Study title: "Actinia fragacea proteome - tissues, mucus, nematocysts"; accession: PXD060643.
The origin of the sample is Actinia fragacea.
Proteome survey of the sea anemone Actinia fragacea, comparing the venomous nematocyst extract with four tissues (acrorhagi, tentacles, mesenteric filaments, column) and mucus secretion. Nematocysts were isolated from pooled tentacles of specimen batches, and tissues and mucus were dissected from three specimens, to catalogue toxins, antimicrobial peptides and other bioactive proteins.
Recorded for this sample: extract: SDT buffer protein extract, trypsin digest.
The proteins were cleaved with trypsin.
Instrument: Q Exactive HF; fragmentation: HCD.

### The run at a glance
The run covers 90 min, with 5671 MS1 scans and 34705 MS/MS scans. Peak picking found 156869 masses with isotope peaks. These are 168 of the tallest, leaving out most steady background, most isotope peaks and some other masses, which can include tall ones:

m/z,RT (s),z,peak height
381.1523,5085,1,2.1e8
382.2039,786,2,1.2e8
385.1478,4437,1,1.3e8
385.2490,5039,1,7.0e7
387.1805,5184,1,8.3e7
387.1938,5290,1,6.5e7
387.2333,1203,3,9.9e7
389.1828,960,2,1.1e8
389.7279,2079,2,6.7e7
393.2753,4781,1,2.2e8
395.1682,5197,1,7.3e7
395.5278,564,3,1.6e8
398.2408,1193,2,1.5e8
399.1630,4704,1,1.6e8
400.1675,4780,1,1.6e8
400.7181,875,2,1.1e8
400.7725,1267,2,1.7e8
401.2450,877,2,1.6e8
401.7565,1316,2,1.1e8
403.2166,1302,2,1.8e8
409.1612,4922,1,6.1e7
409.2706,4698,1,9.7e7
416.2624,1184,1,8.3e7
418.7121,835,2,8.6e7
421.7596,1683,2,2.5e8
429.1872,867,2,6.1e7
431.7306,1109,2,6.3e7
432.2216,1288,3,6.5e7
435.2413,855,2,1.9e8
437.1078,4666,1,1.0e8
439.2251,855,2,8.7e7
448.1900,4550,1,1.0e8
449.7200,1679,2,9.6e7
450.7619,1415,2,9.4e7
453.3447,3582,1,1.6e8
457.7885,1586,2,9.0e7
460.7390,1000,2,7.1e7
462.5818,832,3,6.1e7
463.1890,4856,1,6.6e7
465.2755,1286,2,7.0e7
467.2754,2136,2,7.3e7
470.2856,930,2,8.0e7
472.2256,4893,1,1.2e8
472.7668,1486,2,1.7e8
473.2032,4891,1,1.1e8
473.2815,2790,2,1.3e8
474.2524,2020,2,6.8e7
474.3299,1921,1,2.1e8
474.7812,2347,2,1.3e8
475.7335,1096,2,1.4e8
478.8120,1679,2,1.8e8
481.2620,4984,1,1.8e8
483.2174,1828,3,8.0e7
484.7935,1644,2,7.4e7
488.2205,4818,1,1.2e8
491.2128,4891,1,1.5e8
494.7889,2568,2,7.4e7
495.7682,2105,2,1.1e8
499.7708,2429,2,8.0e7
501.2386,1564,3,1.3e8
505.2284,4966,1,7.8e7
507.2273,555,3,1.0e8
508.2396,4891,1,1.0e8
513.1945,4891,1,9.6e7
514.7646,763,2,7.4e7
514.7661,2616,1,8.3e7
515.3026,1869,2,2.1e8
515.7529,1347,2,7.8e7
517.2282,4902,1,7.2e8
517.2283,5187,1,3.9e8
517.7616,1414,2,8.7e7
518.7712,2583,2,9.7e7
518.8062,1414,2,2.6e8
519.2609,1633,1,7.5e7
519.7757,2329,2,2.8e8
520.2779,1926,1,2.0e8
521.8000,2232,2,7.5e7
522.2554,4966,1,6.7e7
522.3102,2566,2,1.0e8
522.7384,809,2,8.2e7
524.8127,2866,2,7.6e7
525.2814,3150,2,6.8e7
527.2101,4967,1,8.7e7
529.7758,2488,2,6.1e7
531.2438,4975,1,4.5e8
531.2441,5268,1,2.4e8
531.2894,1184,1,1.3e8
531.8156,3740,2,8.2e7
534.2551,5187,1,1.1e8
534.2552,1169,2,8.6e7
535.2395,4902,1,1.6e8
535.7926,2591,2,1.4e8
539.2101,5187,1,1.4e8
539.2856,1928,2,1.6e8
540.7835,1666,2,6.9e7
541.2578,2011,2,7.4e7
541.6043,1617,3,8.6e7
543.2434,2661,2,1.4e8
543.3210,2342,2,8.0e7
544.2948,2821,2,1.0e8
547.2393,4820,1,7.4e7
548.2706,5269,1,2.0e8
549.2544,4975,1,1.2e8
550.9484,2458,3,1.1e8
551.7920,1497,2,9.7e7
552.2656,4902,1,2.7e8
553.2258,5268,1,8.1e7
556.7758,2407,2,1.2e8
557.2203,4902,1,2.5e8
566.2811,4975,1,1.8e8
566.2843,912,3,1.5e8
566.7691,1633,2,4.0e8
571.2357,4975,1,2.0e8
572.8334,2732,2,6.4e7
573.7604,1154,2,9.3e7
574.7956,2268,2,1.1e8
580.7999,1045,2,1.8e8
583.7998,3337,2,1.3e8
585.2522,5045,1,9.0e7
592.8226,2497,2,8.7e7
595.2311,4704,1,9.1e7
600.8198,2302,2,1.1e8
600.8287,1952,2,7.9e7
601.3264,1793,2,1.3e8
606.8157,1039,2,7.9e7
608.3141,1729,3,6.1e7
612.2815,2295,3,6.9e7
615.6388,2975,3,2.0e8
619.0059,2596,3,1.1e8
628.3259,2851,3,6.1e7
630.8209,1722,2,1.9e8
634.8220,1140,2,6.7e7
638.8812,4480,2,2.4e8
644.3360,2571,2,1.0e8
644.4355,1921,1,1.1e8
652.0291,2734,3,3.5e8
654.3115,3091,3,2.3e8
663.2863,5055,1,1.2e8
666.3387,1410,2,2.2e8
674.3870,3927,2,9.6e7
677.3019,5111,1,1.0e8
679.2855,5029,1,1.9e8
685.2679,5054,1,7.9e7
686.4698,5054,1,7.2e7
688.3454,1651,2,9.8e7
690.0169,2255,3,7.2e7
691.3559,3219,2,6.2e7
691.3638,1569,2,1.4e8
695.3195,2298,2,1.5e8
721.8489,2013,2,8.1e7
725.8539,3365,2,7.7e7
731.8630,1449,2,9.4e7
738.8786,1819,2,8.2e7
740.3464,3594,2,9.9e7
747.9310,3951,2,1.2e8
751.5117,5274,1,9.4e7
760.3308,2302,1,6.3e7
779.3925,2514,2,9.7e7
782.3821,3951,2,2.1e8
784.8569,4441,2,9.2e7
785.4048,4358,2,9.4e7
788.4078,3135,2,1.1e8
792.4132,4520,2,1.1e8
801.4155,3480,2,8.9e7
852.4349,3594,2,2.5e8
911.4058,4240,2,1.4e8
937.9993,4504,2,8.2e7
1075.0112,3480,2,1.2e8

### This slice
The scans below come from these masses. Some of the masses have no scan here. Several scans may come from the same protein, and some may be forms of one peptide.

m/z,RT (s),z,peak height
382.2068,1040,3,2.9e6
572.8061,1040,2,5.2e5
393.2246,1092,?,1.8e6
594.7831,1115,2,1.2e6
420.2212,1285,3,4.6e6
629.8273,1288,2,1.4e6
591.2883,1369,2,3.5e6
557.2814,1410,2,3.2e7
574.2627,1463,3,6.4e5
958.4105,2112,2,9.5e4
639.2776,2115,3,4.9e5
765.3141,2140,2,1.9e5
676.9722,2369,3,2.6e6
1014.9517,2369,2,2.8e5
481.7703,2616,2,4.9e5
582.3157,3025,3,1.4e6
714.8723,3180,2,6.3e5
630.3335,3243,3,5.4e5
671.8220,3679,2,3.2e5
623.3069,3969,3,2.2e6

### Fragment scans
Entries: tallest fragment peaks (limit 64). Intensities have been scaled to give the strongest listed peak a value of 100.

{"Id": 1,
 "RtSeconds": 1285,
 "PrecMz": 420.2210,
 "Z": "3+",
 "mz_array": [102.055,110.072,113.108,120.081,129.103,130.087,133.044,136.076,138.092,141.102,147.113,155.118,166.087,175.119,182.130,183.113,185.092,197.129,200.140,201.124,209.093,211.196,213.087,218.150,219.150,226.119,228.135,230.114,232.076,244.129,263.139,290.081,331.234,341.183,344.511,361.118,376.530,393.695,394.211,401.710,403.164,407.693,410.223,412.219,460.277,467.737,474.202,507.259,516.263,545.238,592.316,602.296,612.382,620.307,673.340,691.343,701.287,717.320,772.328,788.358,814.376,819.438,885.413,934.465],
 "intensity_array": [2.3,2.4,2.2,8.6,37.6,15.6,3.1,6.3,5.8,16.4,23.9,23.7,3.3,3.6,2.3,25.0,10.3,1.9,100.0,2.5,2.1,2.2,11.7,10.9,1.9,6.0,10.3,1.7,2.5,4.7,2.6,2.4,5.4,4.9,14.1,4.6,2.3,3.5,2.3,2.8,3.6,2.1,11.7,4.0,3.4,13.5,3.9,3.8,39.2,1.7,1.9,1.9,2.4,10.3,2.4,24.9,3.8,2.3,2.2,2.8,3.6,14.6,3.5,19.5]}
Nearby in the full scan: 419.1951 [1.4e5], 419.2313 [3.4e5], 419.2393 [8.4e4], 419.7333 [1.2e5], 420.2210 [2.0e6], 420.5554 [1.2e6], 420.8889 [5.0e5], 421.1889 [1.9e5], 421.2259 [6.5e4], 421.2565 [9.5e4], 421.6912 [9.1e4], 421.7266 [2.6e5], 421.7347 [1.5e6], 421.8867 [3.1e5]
Top candidate: NLPDKAC(+57.02)ELAK [confident, 99%]
Interpreted peaks: 200.14 a2 | 516.26 y9(2+) | 129.10 y1-18 | 691.34 y6 | 147.11 y1 | 934.47 y8 | 130.09 y1-17 | 819.44 y7 | 344.51 y9(3+) | 467.74 y8(2+) | 213.09 internal PD | 410.22 y7(2+) | 218.15 y2 | 228.14 b2 | 620.31 y5 | 185.09 internal PD-28 | 331.23 y3 | 341.18 internal PDK | 244.13 internal DK | 361.12 internal AC(+57.02)E | 412.22 internal PDKA | 474.20 internal AC(+57.02)EL | 507.26 y9-18(2+) | 403.16 internal C(+57.02)EL | 460.28 y4 | 133.04 immonium C(cam) | 401.71 y7-17(2+) | 232.08 internal AC(+57.02) | 201.12 y2-17 | 673.34 y6-18 | 290.08 internal C(+57.02)E | 102.06 immonium E | 602.30 y5-18

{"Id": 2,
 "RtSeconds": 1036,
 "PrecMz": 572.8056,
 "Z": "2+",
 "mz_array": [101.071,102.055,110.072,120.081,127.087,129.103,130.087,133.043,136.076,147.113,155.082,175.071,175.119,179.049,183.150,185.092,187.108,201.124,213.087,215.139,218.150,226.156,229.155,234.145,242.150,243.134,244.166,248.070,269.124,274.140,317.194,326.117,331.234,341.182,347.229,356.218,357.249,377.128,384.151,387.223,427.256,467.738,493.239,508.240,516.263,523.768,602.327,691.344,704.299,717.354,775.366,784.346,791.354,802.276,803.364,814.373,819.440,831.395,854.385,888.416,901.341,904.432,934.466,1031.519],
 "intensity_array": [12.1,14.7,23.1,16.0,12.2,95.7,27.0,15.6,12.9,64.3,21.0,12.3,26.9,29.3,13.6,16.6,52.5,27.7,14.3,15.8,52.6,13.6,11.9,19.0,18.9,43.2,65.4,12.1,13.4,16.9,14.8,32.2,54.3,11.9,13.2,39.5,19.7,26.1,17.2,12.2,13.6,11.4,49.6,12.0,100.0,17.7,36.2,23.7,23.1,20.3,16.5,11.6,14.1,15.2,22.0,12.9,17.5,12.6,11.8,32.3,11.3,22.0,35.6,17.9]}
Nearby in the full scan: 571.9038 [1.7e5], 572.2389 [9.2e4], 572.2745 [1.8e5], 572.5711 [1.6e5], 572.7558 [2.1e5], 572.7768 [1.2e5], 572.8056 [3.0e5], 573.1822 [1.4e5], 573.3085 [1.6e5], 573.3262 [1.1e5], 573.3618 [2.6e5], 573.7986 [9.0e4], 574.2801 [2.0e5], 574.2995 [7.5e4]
Relative to scan 1, the neutral mass is about 114.04 Da lighter. Recurring here: scan 1's y1, y2, y3, y6, y7, y8, y8(2+) and y9(2+).
Top candidate: LPDKAC(+57.02)ELAK [confident, 99%]
Interpreted peaks: 516.26 y9(2+) | 129.10 y1-18 | 147.11 y1 | 331.23 y3 | 218.15 y2 | 934.47 y8 | 201.12 y2-17 | 130.09 y1-17 | 691.34 y6 | 1031.52 y9 | 819.44 y7 | 133.04 immonium C(cam) | 102.06 immonium E | 183.15 a2 | 814.37 b7 | 341.18 internal PDK | 467.74 y8(2+)

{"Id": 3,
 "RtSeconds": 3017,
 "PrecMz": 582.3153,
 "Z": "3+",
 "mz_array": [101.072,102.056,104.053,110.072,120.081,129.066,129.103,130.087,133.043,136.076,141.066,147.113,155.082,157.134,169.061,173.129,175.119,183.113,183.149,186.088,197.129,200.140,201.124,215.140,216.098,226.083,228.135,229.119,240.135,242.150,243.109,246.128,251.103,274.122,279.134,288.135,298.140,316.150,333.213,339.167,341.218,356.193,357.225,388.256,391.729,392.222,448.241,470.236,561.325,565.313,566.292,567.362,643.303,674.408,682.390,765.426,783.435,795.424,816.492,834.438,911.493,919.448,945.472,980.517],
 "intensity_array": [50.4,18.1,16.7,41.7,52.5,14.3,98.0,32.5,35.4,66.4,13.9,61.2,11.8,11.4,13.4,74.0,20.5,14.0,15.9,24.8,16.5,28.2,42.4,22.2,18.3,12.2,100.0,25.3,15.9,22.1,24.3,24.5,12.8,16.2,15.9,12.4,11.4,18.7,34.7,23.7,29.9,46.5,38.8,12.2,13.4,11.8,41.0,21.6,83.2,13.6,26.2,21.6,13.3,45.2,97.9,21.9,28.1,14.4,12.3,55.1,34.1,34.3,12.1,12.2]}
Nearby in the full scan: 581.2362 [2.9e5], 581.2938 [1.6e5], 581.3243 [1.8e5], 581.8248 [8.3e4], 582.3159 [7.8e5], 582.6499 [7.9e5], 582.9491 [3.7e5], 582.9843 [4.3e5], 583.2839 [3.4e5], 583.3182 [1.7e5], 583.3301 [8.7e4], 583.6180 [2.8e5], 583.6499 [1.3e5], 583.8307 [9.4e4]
Top candidate: SIRPLDTQC(+57.02)IIDSVK [confident, 99%]
Interpreted peaks: 129.10 y1-18 | 682.39 b6 | 561.33 y5 | 173.13 a2 | 147.11 y1 | 834.44 y7 | 101.07 immonium Q | 674.41 y6 | 201.12 b2 | 448.24 y4 | 357.23 b3 | 133.04 immonium C(cam) | 333.21 y3 | 911.49 b8 | 130.09 y1-17 | 783.44 b7 | 765.43 b7-18 | 567.36 b5 | 316.15 internal IDS | 183.11 b2-18 | 945.47 y8-17 | 392.22 b7(2+) | 298.14 internal IDS-18

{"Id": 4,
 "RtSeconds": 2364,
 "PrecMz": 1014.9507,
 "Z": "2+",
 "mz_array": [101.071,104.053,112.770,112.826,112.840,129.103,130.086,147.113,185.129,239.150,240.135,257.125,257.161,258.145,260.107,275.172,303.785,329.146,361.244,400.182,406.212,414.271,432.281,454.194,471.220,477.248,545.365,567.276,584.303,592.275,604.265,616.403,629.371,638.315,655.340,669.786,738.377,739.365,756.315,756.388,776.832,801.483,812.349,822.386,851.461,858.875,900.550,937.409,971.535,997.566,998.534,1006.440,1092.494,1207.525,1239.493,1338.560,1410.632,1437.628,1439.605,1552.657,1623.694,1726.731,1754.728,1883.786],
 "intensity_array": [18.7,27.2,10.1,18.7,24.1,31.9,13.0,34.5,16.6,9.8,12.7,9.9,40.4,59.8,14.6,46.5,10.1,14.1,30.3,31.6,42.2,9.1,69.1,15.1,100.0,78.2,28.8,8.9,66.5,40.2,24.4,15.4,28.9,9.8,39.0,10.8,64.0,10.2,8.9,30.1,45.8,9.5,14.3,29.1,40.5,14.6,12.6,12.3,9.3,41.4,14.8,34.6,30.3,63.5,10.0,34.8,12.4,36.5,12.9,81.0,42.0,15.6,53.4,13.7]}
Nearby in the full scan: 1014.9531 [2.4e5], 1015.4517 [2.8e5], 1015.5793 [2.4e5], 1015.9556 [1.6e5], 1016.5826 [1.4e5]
Top candidate: IAEQSERYDDMVDAMQK [probable, 90%]
Interpreted peaks: 1552.66 b13 | 477.25 y4 | 1207.53 b10 | 258.15 y2-17 | 1754.73 b15 | 275.17 y2 | 776.83 b13(2+) | 406.21 y3 | 1623.69 b14 | 257.16 y2-18 | 592.28 y5 | 1437.63 b12 | 1338.56 b11 | 1006.44 precursor-17(2+) | 147.11 y1 | 129.10 y1-18 | 1092.49 b9 | 822.39 y7 | 104.05 immonium M | 604.27 b10(2+) | 101.07 immonium Q | 185.13 b2 | 1726.73 a15 | 260.11 internal MQ | 812.35 b14(2+) | 329.15 internal AEQ | 130.09 y1-17 | 937.41 y8 | 669.79 b11(2+)

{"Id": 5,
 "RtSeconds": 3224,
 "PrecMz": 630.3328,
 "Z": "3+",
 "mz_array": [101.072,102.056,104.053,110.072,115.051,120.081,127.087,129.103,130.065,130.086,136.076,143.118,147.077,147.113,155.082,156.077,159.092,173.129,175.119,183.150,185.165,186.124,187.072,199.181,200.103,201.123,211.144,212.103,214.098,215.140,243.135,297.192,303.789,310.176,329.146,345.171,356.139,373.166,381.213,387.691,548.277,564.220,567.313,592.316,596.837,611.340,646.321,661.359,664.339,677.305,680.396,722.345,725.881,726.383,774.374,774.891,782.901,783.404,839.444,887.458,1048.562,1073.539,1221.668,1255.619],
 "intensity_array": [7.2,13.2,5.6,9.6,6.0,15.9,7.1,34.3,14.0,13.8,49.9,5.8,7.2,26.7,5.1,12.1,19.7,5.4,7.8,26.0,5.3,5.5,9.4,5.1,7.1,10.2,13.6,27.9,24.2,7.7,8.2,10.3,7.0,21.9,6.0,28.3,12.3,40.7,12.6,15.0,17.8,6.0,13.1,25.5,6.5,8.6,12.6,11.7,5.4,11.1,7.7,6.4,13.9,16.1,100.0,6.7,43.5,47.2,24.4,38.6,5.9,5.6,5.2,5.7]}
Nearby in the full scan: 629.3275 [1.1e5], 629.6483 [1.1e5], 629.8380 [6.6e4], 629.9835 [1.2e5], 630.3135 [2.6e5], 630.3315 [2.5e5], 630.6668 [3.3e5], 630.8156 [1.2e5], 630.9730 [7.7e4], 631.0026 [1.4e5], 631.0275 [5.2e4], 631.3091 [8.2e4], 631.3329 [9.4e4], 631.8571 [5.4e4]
Top candidate: GGPLNEEERNLLSVAYK [confident, 99%]
Interpreted peaks: 136.08 immonium Y | 783.40 y13(2+) M+1 | 782.90 y13(2+) | 129.10 y1-18 | 212.10 b3 | 147.11 y1 | 592.32 y15(3+) | 839.44 y14(2+) | 310.18 y2 | 726.38 y12(2+) M+1 | 725.88 y12(2+) | 130.09 y1-17 | 102.06 immonium E | 567.31 y5 | 381.21 y3 | 661.36 y11(2+) | 680.40 y6 | 147.08 y2-17(2+) | 596.84 y10(2+) | 115.05 b2

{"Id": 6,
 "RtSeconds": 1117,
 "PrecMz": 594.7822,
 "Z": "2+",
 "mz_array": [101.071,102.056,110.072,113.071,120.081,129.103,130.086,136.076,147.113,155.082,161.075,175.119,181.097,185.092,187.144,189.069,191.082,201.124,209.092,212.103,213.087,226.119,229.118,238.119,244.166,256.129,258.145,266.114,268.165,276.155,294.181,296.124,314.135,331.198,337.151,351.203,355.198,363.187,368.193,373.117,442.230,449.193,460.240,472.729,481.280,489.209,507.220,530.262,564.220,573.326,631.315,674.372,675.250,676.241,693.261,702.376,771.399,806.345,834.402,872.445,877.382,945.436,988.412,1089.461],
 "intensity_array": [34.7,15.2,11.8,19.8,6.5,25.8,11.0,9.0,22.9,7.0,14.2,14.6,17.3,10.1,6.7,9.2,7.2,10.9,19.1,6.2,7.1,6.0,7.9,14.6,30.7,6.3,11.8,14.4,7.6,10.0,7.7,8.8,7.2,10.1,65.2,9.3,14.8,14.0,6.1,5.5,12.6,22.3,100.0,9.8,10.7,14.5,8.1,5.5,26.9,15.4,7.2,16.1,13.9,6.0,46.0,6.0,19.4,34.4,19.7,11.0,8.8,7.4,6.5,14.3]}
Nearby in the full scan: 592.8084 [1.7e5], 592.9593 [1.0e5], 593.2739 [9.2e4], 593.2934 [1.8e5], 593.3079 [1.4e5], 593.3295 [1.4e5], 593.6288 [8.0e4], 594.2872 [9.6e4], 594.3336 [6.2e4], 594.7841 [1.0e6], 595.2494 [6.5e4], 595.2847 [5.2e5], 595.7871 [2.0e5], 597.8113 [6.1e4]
Top candidate: EPQC(+57.02)TLPSEK [confident, 99%]
Interpreted peaks: 460.24 y4 | 337.15 b3-18 | 101.07 immonium Q | 129.10 y1-18 | 147.11 y1 | 834.40 y7 | 209.09 b2-18 | 674.37 y6 | 573.33 y5 | 102.06 a1 | 363.19 y3 | 442.23 y4-18 | 258.15 y2-18 | 130.09 y1-17 | 276.16 y2 | 472.73 y8-18(2+) | 296.12 internal PSE-18 | 945.44 y8-17 | 314.14 internal PSE | 530.26 y9(2+)

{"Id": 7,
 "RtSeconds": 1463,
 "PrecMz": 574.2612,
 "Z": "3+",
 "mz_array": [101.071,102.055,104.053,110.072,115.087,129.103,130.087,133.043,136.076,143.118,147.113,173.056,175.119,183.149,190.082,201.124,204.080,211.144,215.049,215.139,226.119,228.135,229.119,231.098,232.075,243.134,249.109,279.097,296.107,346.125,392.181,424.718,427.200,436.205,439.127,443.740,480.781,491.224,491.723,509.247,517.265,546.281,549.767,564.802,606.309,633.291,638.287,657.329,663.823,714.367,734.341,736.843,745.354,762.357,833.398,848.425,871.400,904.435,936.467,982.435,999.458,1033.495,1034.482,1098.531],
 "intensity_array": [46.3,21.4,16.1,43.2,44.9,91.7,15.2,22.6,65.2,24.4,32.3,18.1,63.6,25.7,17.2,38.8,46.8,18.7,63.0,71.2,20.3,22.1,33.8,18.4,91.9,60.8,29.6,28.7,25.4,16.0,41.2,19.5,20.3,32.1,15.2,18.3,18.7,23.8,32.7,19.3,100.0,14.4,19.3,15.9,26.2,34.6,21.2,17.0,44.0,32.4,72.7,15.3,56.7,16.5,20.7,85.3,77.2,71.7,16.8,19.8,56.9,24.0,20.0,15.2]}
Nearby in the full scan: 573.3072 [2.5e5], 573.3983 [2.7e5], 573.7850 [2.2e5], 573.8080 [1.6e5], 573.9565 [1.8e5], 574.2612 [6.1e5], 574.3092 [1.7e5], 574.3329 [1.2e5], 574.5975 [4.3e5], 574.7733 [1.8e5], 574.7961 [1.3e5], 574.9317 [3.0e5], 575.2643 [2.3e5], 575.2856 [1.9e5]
Top candidate: AC(+57.02)YDLVQHTNATGDR [confident, 99%]
Interpreted peaks: 232.08 b2 | 871.40 y8 | 734.34 y7 | 136.08 immonium Y | 175.12 y1 | 999.46 y9 | 745.35 y13(2+) | 204.08 a2 | 101.07 immonium Q | 663.82 y12(2+) | 110.07 immonium H | 392.18 internal YDL | 633.29 y6 | 491.72 y9-17(2+) | 436.21 y8(2+) | 606.31 y11(2+) | 491.22 y9-18(2+) | 133.04 immonium C(cam) | 427.20 y8-18(2+) | 982.44 y9-17 | 549.77 y10(2+) | 736.84 y13-17(2+) | 1098.53 y10 | 439.13 internal C(+57.02)YD

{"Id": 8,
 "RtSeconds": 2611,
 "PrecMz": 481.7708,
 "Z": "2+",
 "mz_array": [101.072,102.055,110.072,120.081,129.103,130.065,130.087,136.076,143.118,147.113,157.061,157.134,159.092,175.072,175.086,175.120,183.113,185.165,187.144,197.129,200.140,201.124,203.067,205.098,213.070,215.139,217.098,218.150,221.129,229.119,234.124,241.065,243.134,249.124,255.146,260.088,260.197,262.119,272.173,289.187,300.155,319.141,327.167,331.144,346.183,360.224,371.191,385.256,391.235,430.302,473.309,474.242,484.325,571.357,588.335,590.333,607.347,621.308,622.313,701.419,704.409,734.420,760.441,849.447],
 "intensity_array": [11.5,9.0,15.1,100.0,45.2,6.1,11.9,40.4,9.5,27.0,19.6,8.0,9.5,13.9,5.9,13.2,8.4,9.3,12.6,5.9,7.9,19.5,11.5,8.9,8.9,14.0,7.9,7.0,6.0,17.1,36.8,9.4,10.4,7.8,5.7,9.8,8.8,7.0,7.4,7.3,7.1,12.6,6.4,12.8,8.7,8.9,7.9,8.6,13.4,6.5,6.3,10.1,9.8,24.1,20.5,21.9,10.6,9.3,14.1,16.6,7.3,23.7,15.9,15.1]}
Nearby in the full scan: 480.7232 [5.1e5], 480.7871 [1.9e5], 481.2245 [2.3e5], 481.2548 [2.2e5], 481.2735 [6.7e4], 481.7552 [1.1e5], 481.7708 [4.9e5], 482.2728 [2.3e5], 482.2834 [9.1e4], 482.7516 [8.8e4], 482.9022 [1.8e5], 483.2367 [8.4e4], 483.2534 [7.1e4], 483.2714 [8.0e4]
Top candidate: LDYSVLPR [confident, 99%]
Interpreted peaks: 136.08 immonium Y | 571.36 y5 | 734.42 y6 | 201.12 a2 | 229.12 b2 | 849.45 y7 | 175.12 y1 | 484.33 y4 | 385.26 y3 | 272.17 y2 | 255.15 y2-17

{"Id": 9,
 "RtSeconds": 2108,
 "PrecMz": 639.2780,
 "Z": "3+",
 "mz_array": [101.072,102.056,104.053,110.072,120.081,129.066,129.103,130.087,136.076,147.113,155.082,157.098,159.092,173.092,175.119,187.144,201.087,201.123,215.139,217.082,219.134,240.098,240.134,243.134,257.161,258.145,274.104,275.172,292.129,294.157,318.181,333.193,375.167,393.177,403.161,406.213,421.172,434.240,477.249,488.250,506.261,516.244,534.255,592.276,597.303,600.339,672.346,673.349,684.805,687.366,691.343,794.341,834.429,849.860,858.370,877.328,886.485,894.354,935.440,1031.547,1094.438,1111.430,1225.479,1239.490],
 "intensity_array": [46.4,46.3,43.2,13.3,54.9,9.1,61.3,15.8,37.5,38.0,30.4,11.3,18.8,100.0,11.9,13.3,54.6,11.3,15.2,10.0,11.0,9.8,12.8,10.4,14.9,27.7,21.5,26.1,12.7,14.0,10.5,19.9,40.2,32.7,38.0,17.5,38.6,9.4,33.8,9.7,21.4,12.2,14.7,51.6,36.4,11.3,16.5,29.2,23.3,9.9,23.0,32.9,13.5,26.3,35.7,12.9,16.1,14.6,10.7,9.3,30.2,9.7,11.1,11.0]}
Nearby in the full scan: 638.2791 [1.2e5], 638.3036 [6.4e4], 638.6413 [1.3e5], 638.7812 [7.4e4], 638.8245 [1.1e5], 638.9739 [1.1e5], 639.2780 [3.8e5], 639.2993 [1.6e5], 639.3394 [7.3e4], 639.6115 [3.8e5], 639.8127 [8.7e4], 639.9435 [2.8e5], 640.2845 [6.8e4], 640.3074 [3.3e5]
Compared with scan 4, the neutral mass is about 113.07 Da lighter. Recurring here: that scan's y1, y2, y3, y4 and y5. Moved by the same mass: that scan's b10 to 1094.44 (b9 here), b11 to 1225.48 (b10 here).
Top candidate: AEQSERYDDMVDAMQK [confident, 99%]
Interpreted peaks: 173.09 a2 | 129.10 y1-18 | 201.09 b2 | 592.28 y5 | 101.07 immonium Q | 102.06 immonium E | 104.05 immonium M | 147.11 y1 | 136.08 immonium Y | 858.37 y14(2+) | 477.25 y4 | 794.34 y13(2+) | 1094.44 b9 | 258.15 y2-17 | 849.86 y14-17(2+) | 275.17 y2 | 691.34 y6 | 406.21 y3 | 130.09 y1-17 | 257.16 y2-18 | 1225.48 b10

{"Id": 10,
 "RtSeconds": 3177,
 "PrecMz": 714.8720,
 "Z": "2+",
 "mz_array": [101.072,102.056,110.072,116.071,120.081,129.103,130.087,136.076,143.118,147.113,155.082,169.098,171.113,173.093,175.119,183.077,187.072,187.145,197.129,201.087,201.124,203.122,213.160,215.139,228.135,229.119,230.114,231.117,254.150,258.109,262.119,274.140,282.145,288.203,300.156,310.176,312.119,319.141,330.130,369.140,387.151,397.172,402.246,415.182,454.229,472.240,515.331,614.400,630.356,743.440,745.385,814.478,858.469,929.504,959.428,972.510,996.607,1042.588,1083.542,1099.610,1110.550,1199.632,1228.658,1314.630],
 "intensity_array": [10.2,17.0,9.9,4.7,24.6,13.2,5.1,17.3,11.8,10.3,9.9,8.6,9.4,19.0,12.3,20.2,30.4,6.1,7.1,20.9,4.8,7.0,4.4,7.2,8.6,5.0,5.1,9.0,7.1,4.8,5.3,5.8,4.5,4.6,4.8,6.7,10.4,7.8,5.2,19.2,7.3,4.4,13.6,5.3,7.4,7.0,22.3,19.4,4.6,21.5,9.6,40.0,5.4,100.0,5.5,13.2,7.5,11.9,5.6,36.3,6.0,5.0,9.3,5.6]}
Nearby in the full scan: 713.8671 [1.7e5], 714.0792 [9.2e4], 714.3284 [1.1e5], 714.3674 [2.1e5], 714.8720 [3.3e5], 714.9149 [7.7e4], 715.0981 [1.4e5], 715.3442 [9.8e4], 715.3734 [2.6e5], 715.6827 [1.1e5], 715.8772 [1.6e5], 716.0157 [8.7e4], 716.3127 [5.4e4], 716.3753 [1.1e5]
Top candidate: EAEGIDAEVINLR [confident, 99%]
Interpreted peaks: 929.50 y8 | 814.48 y7 | 1099.61 y10 | 187.07 internal EG | 515.33 y4 | 743.44 y6 | 201.09 b2 | 183.08 b2-18 | 614.40 y5 | 369.14 b4-18 | 173.09 a2 | 102.06 a1 | 402.25 y3 | 175.12 y1 | 1042.59 y9 | 143.12 internal GI-28 | 312.12 b3-18 | 171.11 internal GI | 1228.66 y11 | 228.14 internal IN | 387.15 b4 | 415.18 internal EGID | 330.13 b3 | 229.12 internal ID | 300.16 internal EGI | 201.12 internal ID-28 | 258.11 internal AEG | 288.20 y2 | 282.15 internal EGI-18 | 213.16 internal VI

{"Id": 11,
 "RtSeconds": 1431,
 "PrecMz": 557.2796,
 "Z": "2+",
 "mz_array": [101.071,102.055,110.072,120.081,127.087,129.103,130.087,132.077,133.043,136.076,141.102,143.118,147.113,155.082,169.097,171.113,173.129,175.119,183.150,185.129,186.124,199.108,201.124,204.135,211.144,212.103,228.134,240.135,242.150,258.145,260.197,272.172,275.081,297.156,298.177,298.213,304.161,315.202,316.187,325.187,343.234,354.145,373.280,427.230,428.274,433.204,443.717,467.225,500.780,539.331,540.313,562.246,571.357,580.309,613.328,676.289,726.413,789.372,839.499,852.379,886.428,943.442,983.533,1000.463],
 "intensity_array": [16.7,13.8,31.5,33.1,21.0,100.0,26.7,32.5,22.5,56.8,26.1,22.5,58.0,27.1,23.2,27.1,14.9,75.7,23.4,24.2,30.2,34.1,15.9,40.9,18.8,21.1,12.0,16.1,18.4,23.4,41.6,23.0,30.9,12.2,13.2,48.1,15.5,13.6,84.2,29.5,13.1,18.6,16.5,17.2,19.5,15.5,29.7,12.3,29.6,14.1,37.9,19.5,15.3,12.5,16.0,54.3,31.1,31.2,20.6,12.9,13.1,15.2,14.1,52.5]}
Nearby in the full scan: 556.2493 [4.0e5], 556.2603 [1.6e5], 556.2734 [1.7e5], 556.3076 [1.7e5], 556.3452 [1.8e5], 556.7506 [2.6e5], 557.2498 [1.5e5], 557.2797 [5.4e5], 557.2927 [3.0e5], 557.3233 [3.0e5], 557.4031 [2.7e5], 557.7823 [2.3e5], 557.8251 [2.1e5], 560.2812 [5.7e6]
Top candidate: LGGPLNEEER [confident, 99%]
Interpreted peaks: 175.12 y1 | 676.29 y5 | 1000.46 y9 | 789.37 y6 | 443.72 y7(2+) | 325.19 b4 | 171.11 b2 | 143.12 a2 | 212.10 internal GGP | 562.25 y4 | 304.16 y2 | 433.20 y3 | 943.44 y8 | 102.06 immonium E | 886.43 y7 | 228.13 b3

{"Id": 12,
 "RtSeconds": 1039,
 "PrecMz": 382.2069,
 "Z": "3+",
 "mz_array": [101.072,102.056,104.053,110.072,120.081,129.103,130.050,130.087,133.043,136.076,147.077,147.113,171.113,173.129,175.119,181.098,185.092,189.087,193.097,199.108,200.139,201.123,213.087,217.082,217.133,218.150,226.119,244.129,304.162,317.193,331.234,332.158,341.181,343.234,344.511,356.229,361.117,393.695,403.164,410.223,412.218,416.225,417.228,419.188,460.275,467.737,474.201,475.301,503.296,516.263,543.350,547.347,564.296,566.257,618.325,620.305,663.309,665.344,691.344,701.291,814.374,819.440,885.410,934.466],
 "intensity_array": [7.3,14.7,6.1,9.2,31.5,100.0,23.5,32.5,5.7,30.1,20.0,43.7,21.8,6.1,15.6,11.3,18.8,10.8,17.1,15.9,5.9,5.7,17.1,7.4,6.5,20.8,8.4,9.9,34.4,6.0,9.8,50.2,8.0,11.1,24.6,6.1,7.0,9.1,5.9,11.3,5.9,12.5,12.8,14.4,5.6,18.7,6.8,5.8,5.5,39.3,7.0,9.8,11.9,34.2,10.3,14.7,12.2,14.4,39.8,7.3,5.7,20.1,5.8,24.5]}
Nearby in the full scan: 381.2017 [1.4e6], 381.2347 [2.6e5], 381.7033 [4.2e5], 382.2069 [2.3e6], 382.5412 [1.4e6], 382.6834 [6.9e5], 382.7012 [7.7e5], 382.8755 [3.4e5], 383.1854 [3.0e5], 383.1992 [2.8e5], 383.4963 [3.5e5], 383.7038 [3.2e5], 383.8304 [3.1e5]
Same neutral mass as scan 2, in a different charge state and at about the same time. Shared peaks include that scan's y1, y2, y3, y6, y7, y8, y8(2+) and y9(2+).
Top candidate: LPDKAC(+57.02)ELAK [confident, 99%]
Interpreted peaks: 129.10 y1-18 | 147.11 y1 | 691.34 y6 | 516.26 y9(2+) | 130.09 y1-17 | 344.51 y9(3+) | 934.47 y8 | 218.15 y2 | 819.44 y7 | 467.74 y8(2+) | 102.06 immonium E | 620.31 y5 | 410.22 y7(2+) | 331.23 y3 | 341.18 internal PDK | 701.29 internal PDKAC(+57.02)E | 361.12 internal AC(+57.02)E | 474.20 internal AC(+57.02)EL | 200.14 y2-18 | 412.22 internal PDKA | 403.16 internal C(+57.02)EL | 814.37 b7 | 133.04 immonium C(cam) | 201.12 y2-17 | 460.28 y4

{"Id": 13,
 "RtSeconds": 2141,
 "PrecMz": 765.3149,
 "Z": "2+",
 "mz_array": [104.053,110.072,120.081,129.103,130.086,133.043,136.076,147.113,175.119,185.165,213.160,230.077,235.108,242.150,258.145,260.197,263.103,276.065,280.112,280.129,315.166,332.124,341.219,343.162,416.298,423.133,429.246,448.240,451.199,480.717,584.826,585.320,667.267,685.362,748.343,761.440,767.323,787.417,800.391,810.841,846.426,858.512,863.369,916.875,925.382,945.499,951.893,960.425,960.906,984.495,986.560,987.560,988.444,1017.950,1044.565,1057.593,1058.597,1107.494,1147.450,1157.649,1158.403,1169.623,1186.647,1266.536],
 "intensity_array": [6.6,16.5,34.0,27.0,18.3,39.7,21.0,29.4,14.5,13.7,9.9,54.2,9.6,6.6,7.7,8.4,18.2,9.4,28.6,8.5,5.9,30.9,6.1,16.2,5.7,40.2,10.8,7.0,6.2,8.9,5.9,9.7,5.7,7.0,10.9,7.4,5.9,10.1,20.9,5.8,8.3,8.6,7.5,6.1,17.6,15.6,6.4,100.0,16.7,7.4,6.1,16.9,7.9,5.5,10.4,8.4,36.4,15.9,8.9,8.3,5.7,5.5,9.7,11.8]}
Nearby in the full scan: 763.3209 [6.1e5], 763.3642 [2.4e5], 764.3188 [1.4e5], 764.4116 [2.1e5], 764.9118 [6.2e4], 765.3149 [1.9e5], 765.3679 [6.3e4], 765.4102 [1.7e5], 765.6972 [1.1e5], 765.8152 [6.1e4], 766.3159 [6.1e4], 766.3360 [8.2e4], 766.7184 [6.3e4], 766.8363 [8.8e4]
Top candidate: FDC(+57.02)FPDDNATAEK [confident, 99%]
Interpreted peaks: 960.43 y9 | 423.13 b3 | 133.04 immonium C(cam) | 120.08 immonium F | 147.11 y1 | 129.10 y1-18 | 130.09 y1-17 | 263.10 b2 | 1107.49 y10 | 748.34 y7 | 235.11 a2 | 480.72 y9(2+) | 258.15 y2-18 | 863.37 y8 | 448.24 y4

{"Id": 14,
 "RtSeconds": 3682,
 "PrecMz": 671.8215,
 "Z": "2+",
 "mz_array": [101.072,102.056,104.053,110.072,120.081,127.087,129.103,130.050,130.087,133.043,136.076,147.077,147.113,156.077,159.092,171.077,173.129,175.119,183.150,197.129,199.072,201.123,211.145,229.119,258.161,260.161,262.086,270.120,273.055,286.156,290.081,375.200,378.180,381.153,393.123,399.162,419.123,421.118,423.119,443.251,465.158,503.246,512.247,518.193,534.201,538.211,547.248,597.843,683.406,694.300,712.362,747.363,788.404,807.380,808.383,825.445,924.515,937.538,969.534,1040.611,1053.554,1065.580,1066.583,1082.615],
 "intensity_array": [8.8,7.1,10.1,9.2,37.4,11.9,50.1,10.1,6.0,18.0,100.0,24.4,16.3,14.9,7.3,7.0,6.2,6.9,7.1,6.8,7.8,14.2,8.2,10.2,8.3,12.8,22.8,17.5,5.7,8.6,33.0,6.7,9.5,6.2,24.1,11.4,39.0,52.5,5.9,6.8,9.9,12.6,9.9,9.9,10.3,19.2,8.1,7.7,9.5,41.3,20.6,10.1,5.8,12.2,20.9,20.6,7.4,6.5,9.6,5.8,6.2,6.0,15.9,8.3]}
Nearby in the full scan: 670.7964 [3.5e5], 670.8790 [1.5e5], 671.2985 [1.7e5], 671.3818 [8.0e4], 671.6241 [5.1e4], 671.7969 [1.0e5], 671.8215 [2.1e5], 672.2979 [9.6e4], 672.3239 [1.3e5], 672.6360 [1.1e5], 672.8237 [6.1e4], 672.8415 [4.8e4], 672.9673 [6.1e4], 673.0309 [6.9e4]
Top candidate: C(+57.02)EEVLSLLENH [confident, 99%]
Interpreted peaks: 419.12 b3 | 290.08 b2 | 262.09 a2 | 825.45 y7 | 712.36 y6 | 133.04 a1 | 270.12 y2 | 156.08 y1 | 399.16 y3 | 518.19 b4 | 512.25 y4 | 110.07 immonium H | 924.52 y8 | 102.06 immonium E | 443.25 internal SLLE | 381.15 y3-18 | 1053.55 y9

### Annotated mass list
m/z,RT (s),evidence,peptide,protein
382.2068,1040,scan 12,LPDKAC(+57.02)ELAK,14-3-3-like protein 2 (A0A6P8IGQ7)
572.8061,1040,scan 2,LPDKAC(+57.02)ELAK,14-3-3-like protein 2 (A0A6P8IGQ7)
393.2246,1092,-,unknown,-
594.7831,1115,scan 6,EPQC(+57.02)TLPSEK,Lysosomal alpha-glucosidase-like (A0A6P8J4W8)
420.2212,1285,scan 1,NLPDKAC(+57.02)ELAK,14-3-3-like protein 2 (A0A6P8IGQ7)
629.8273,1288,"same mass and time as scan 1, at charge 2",NLPDKAC(+57.02)ELAK,14-3-3-like protein 2 (A0A6P8IGQ7)
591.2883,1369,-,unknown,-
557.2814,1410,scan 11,LGGPLNEEER,14-3-3-like protein 2 (A0A6P8IGQ7)
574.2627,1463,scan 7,AC(+57.02)YDLVQHTNATGDR,Glycine--tRNA ligase (A0A6P8H396)
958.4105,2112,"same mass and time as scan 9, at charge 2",AEQSERYDDMVDAMQK,14-3-3-like protein 2 (A0A6P8IGQ7)
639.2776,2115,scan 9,AEQSERYDDMVDAMQK,14-3-3-like protein 2 (A0A6P8IGQ7)
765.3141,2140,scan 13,FDC(+57.02)FPDDNATAEK,Lysosomal alpha-glucosidase-like (A0A6P8J4W8)
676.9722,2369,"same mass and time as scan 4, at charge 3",IAEQSERYDDMVDAMQK,14-3-3-like protein 2 (A0A6P8IGQ7)
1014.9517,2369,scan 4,IAEQSERYDDMVDAMQK,14-3-3-like protein 2 (A0A6P8IGQ7)
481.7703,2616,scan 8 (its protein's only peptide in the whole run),LDYSVLPR,Fibrocystin-L-like (A0A6P8I6T6) (rests on one peptide)
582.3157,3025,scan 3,SIRPLDTQC(+57.02)IIDSVK,Pyruvate dehydrogenase E1 component subunit beta (A0A6P8IP33)
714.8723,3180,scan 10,EAEGIDAEVINLR,Pyruvate dehydrogenase E1 component subunit beta (A0A6P8IP33)
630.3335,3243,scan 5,GGPLNEEERNLLSVAYK,14-3-3-like protein 2 (A0A6P8IGQ7)
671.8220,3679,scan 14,C(+57.02)EEVLSLLENH,14-3-3-like protein 2 (A0A6P8IGQ7)
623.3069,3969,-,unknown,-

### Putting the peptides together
- Scans 1, 2, 4, 5, 9, 11, 12 and 14: 7 peptides of 14-3-3-like protein 2 (LOC116301142, A0A6P8IGQ7, Actinia tenebrosa). These scans cover residues 14-30, 34-51, 96-106 and 190-200 of its 249 residues.
- Scans 3 and 10: 2 peptides of Pyruvate dehydrogenase E1 component subunit beta (LOC116303270, A0A6P8IP33, Actinia tenebrosa). These scans cover residues 262-289 of its 365 residues.
- Scans 6 and 13: 2 peptides of Lysosomal alpha-glucosidase-like (LOC116308764, A0A6P8J4W8, Actinia tenebrosa). These scans cover residues 22-31 and 34-46 of its 905 residues.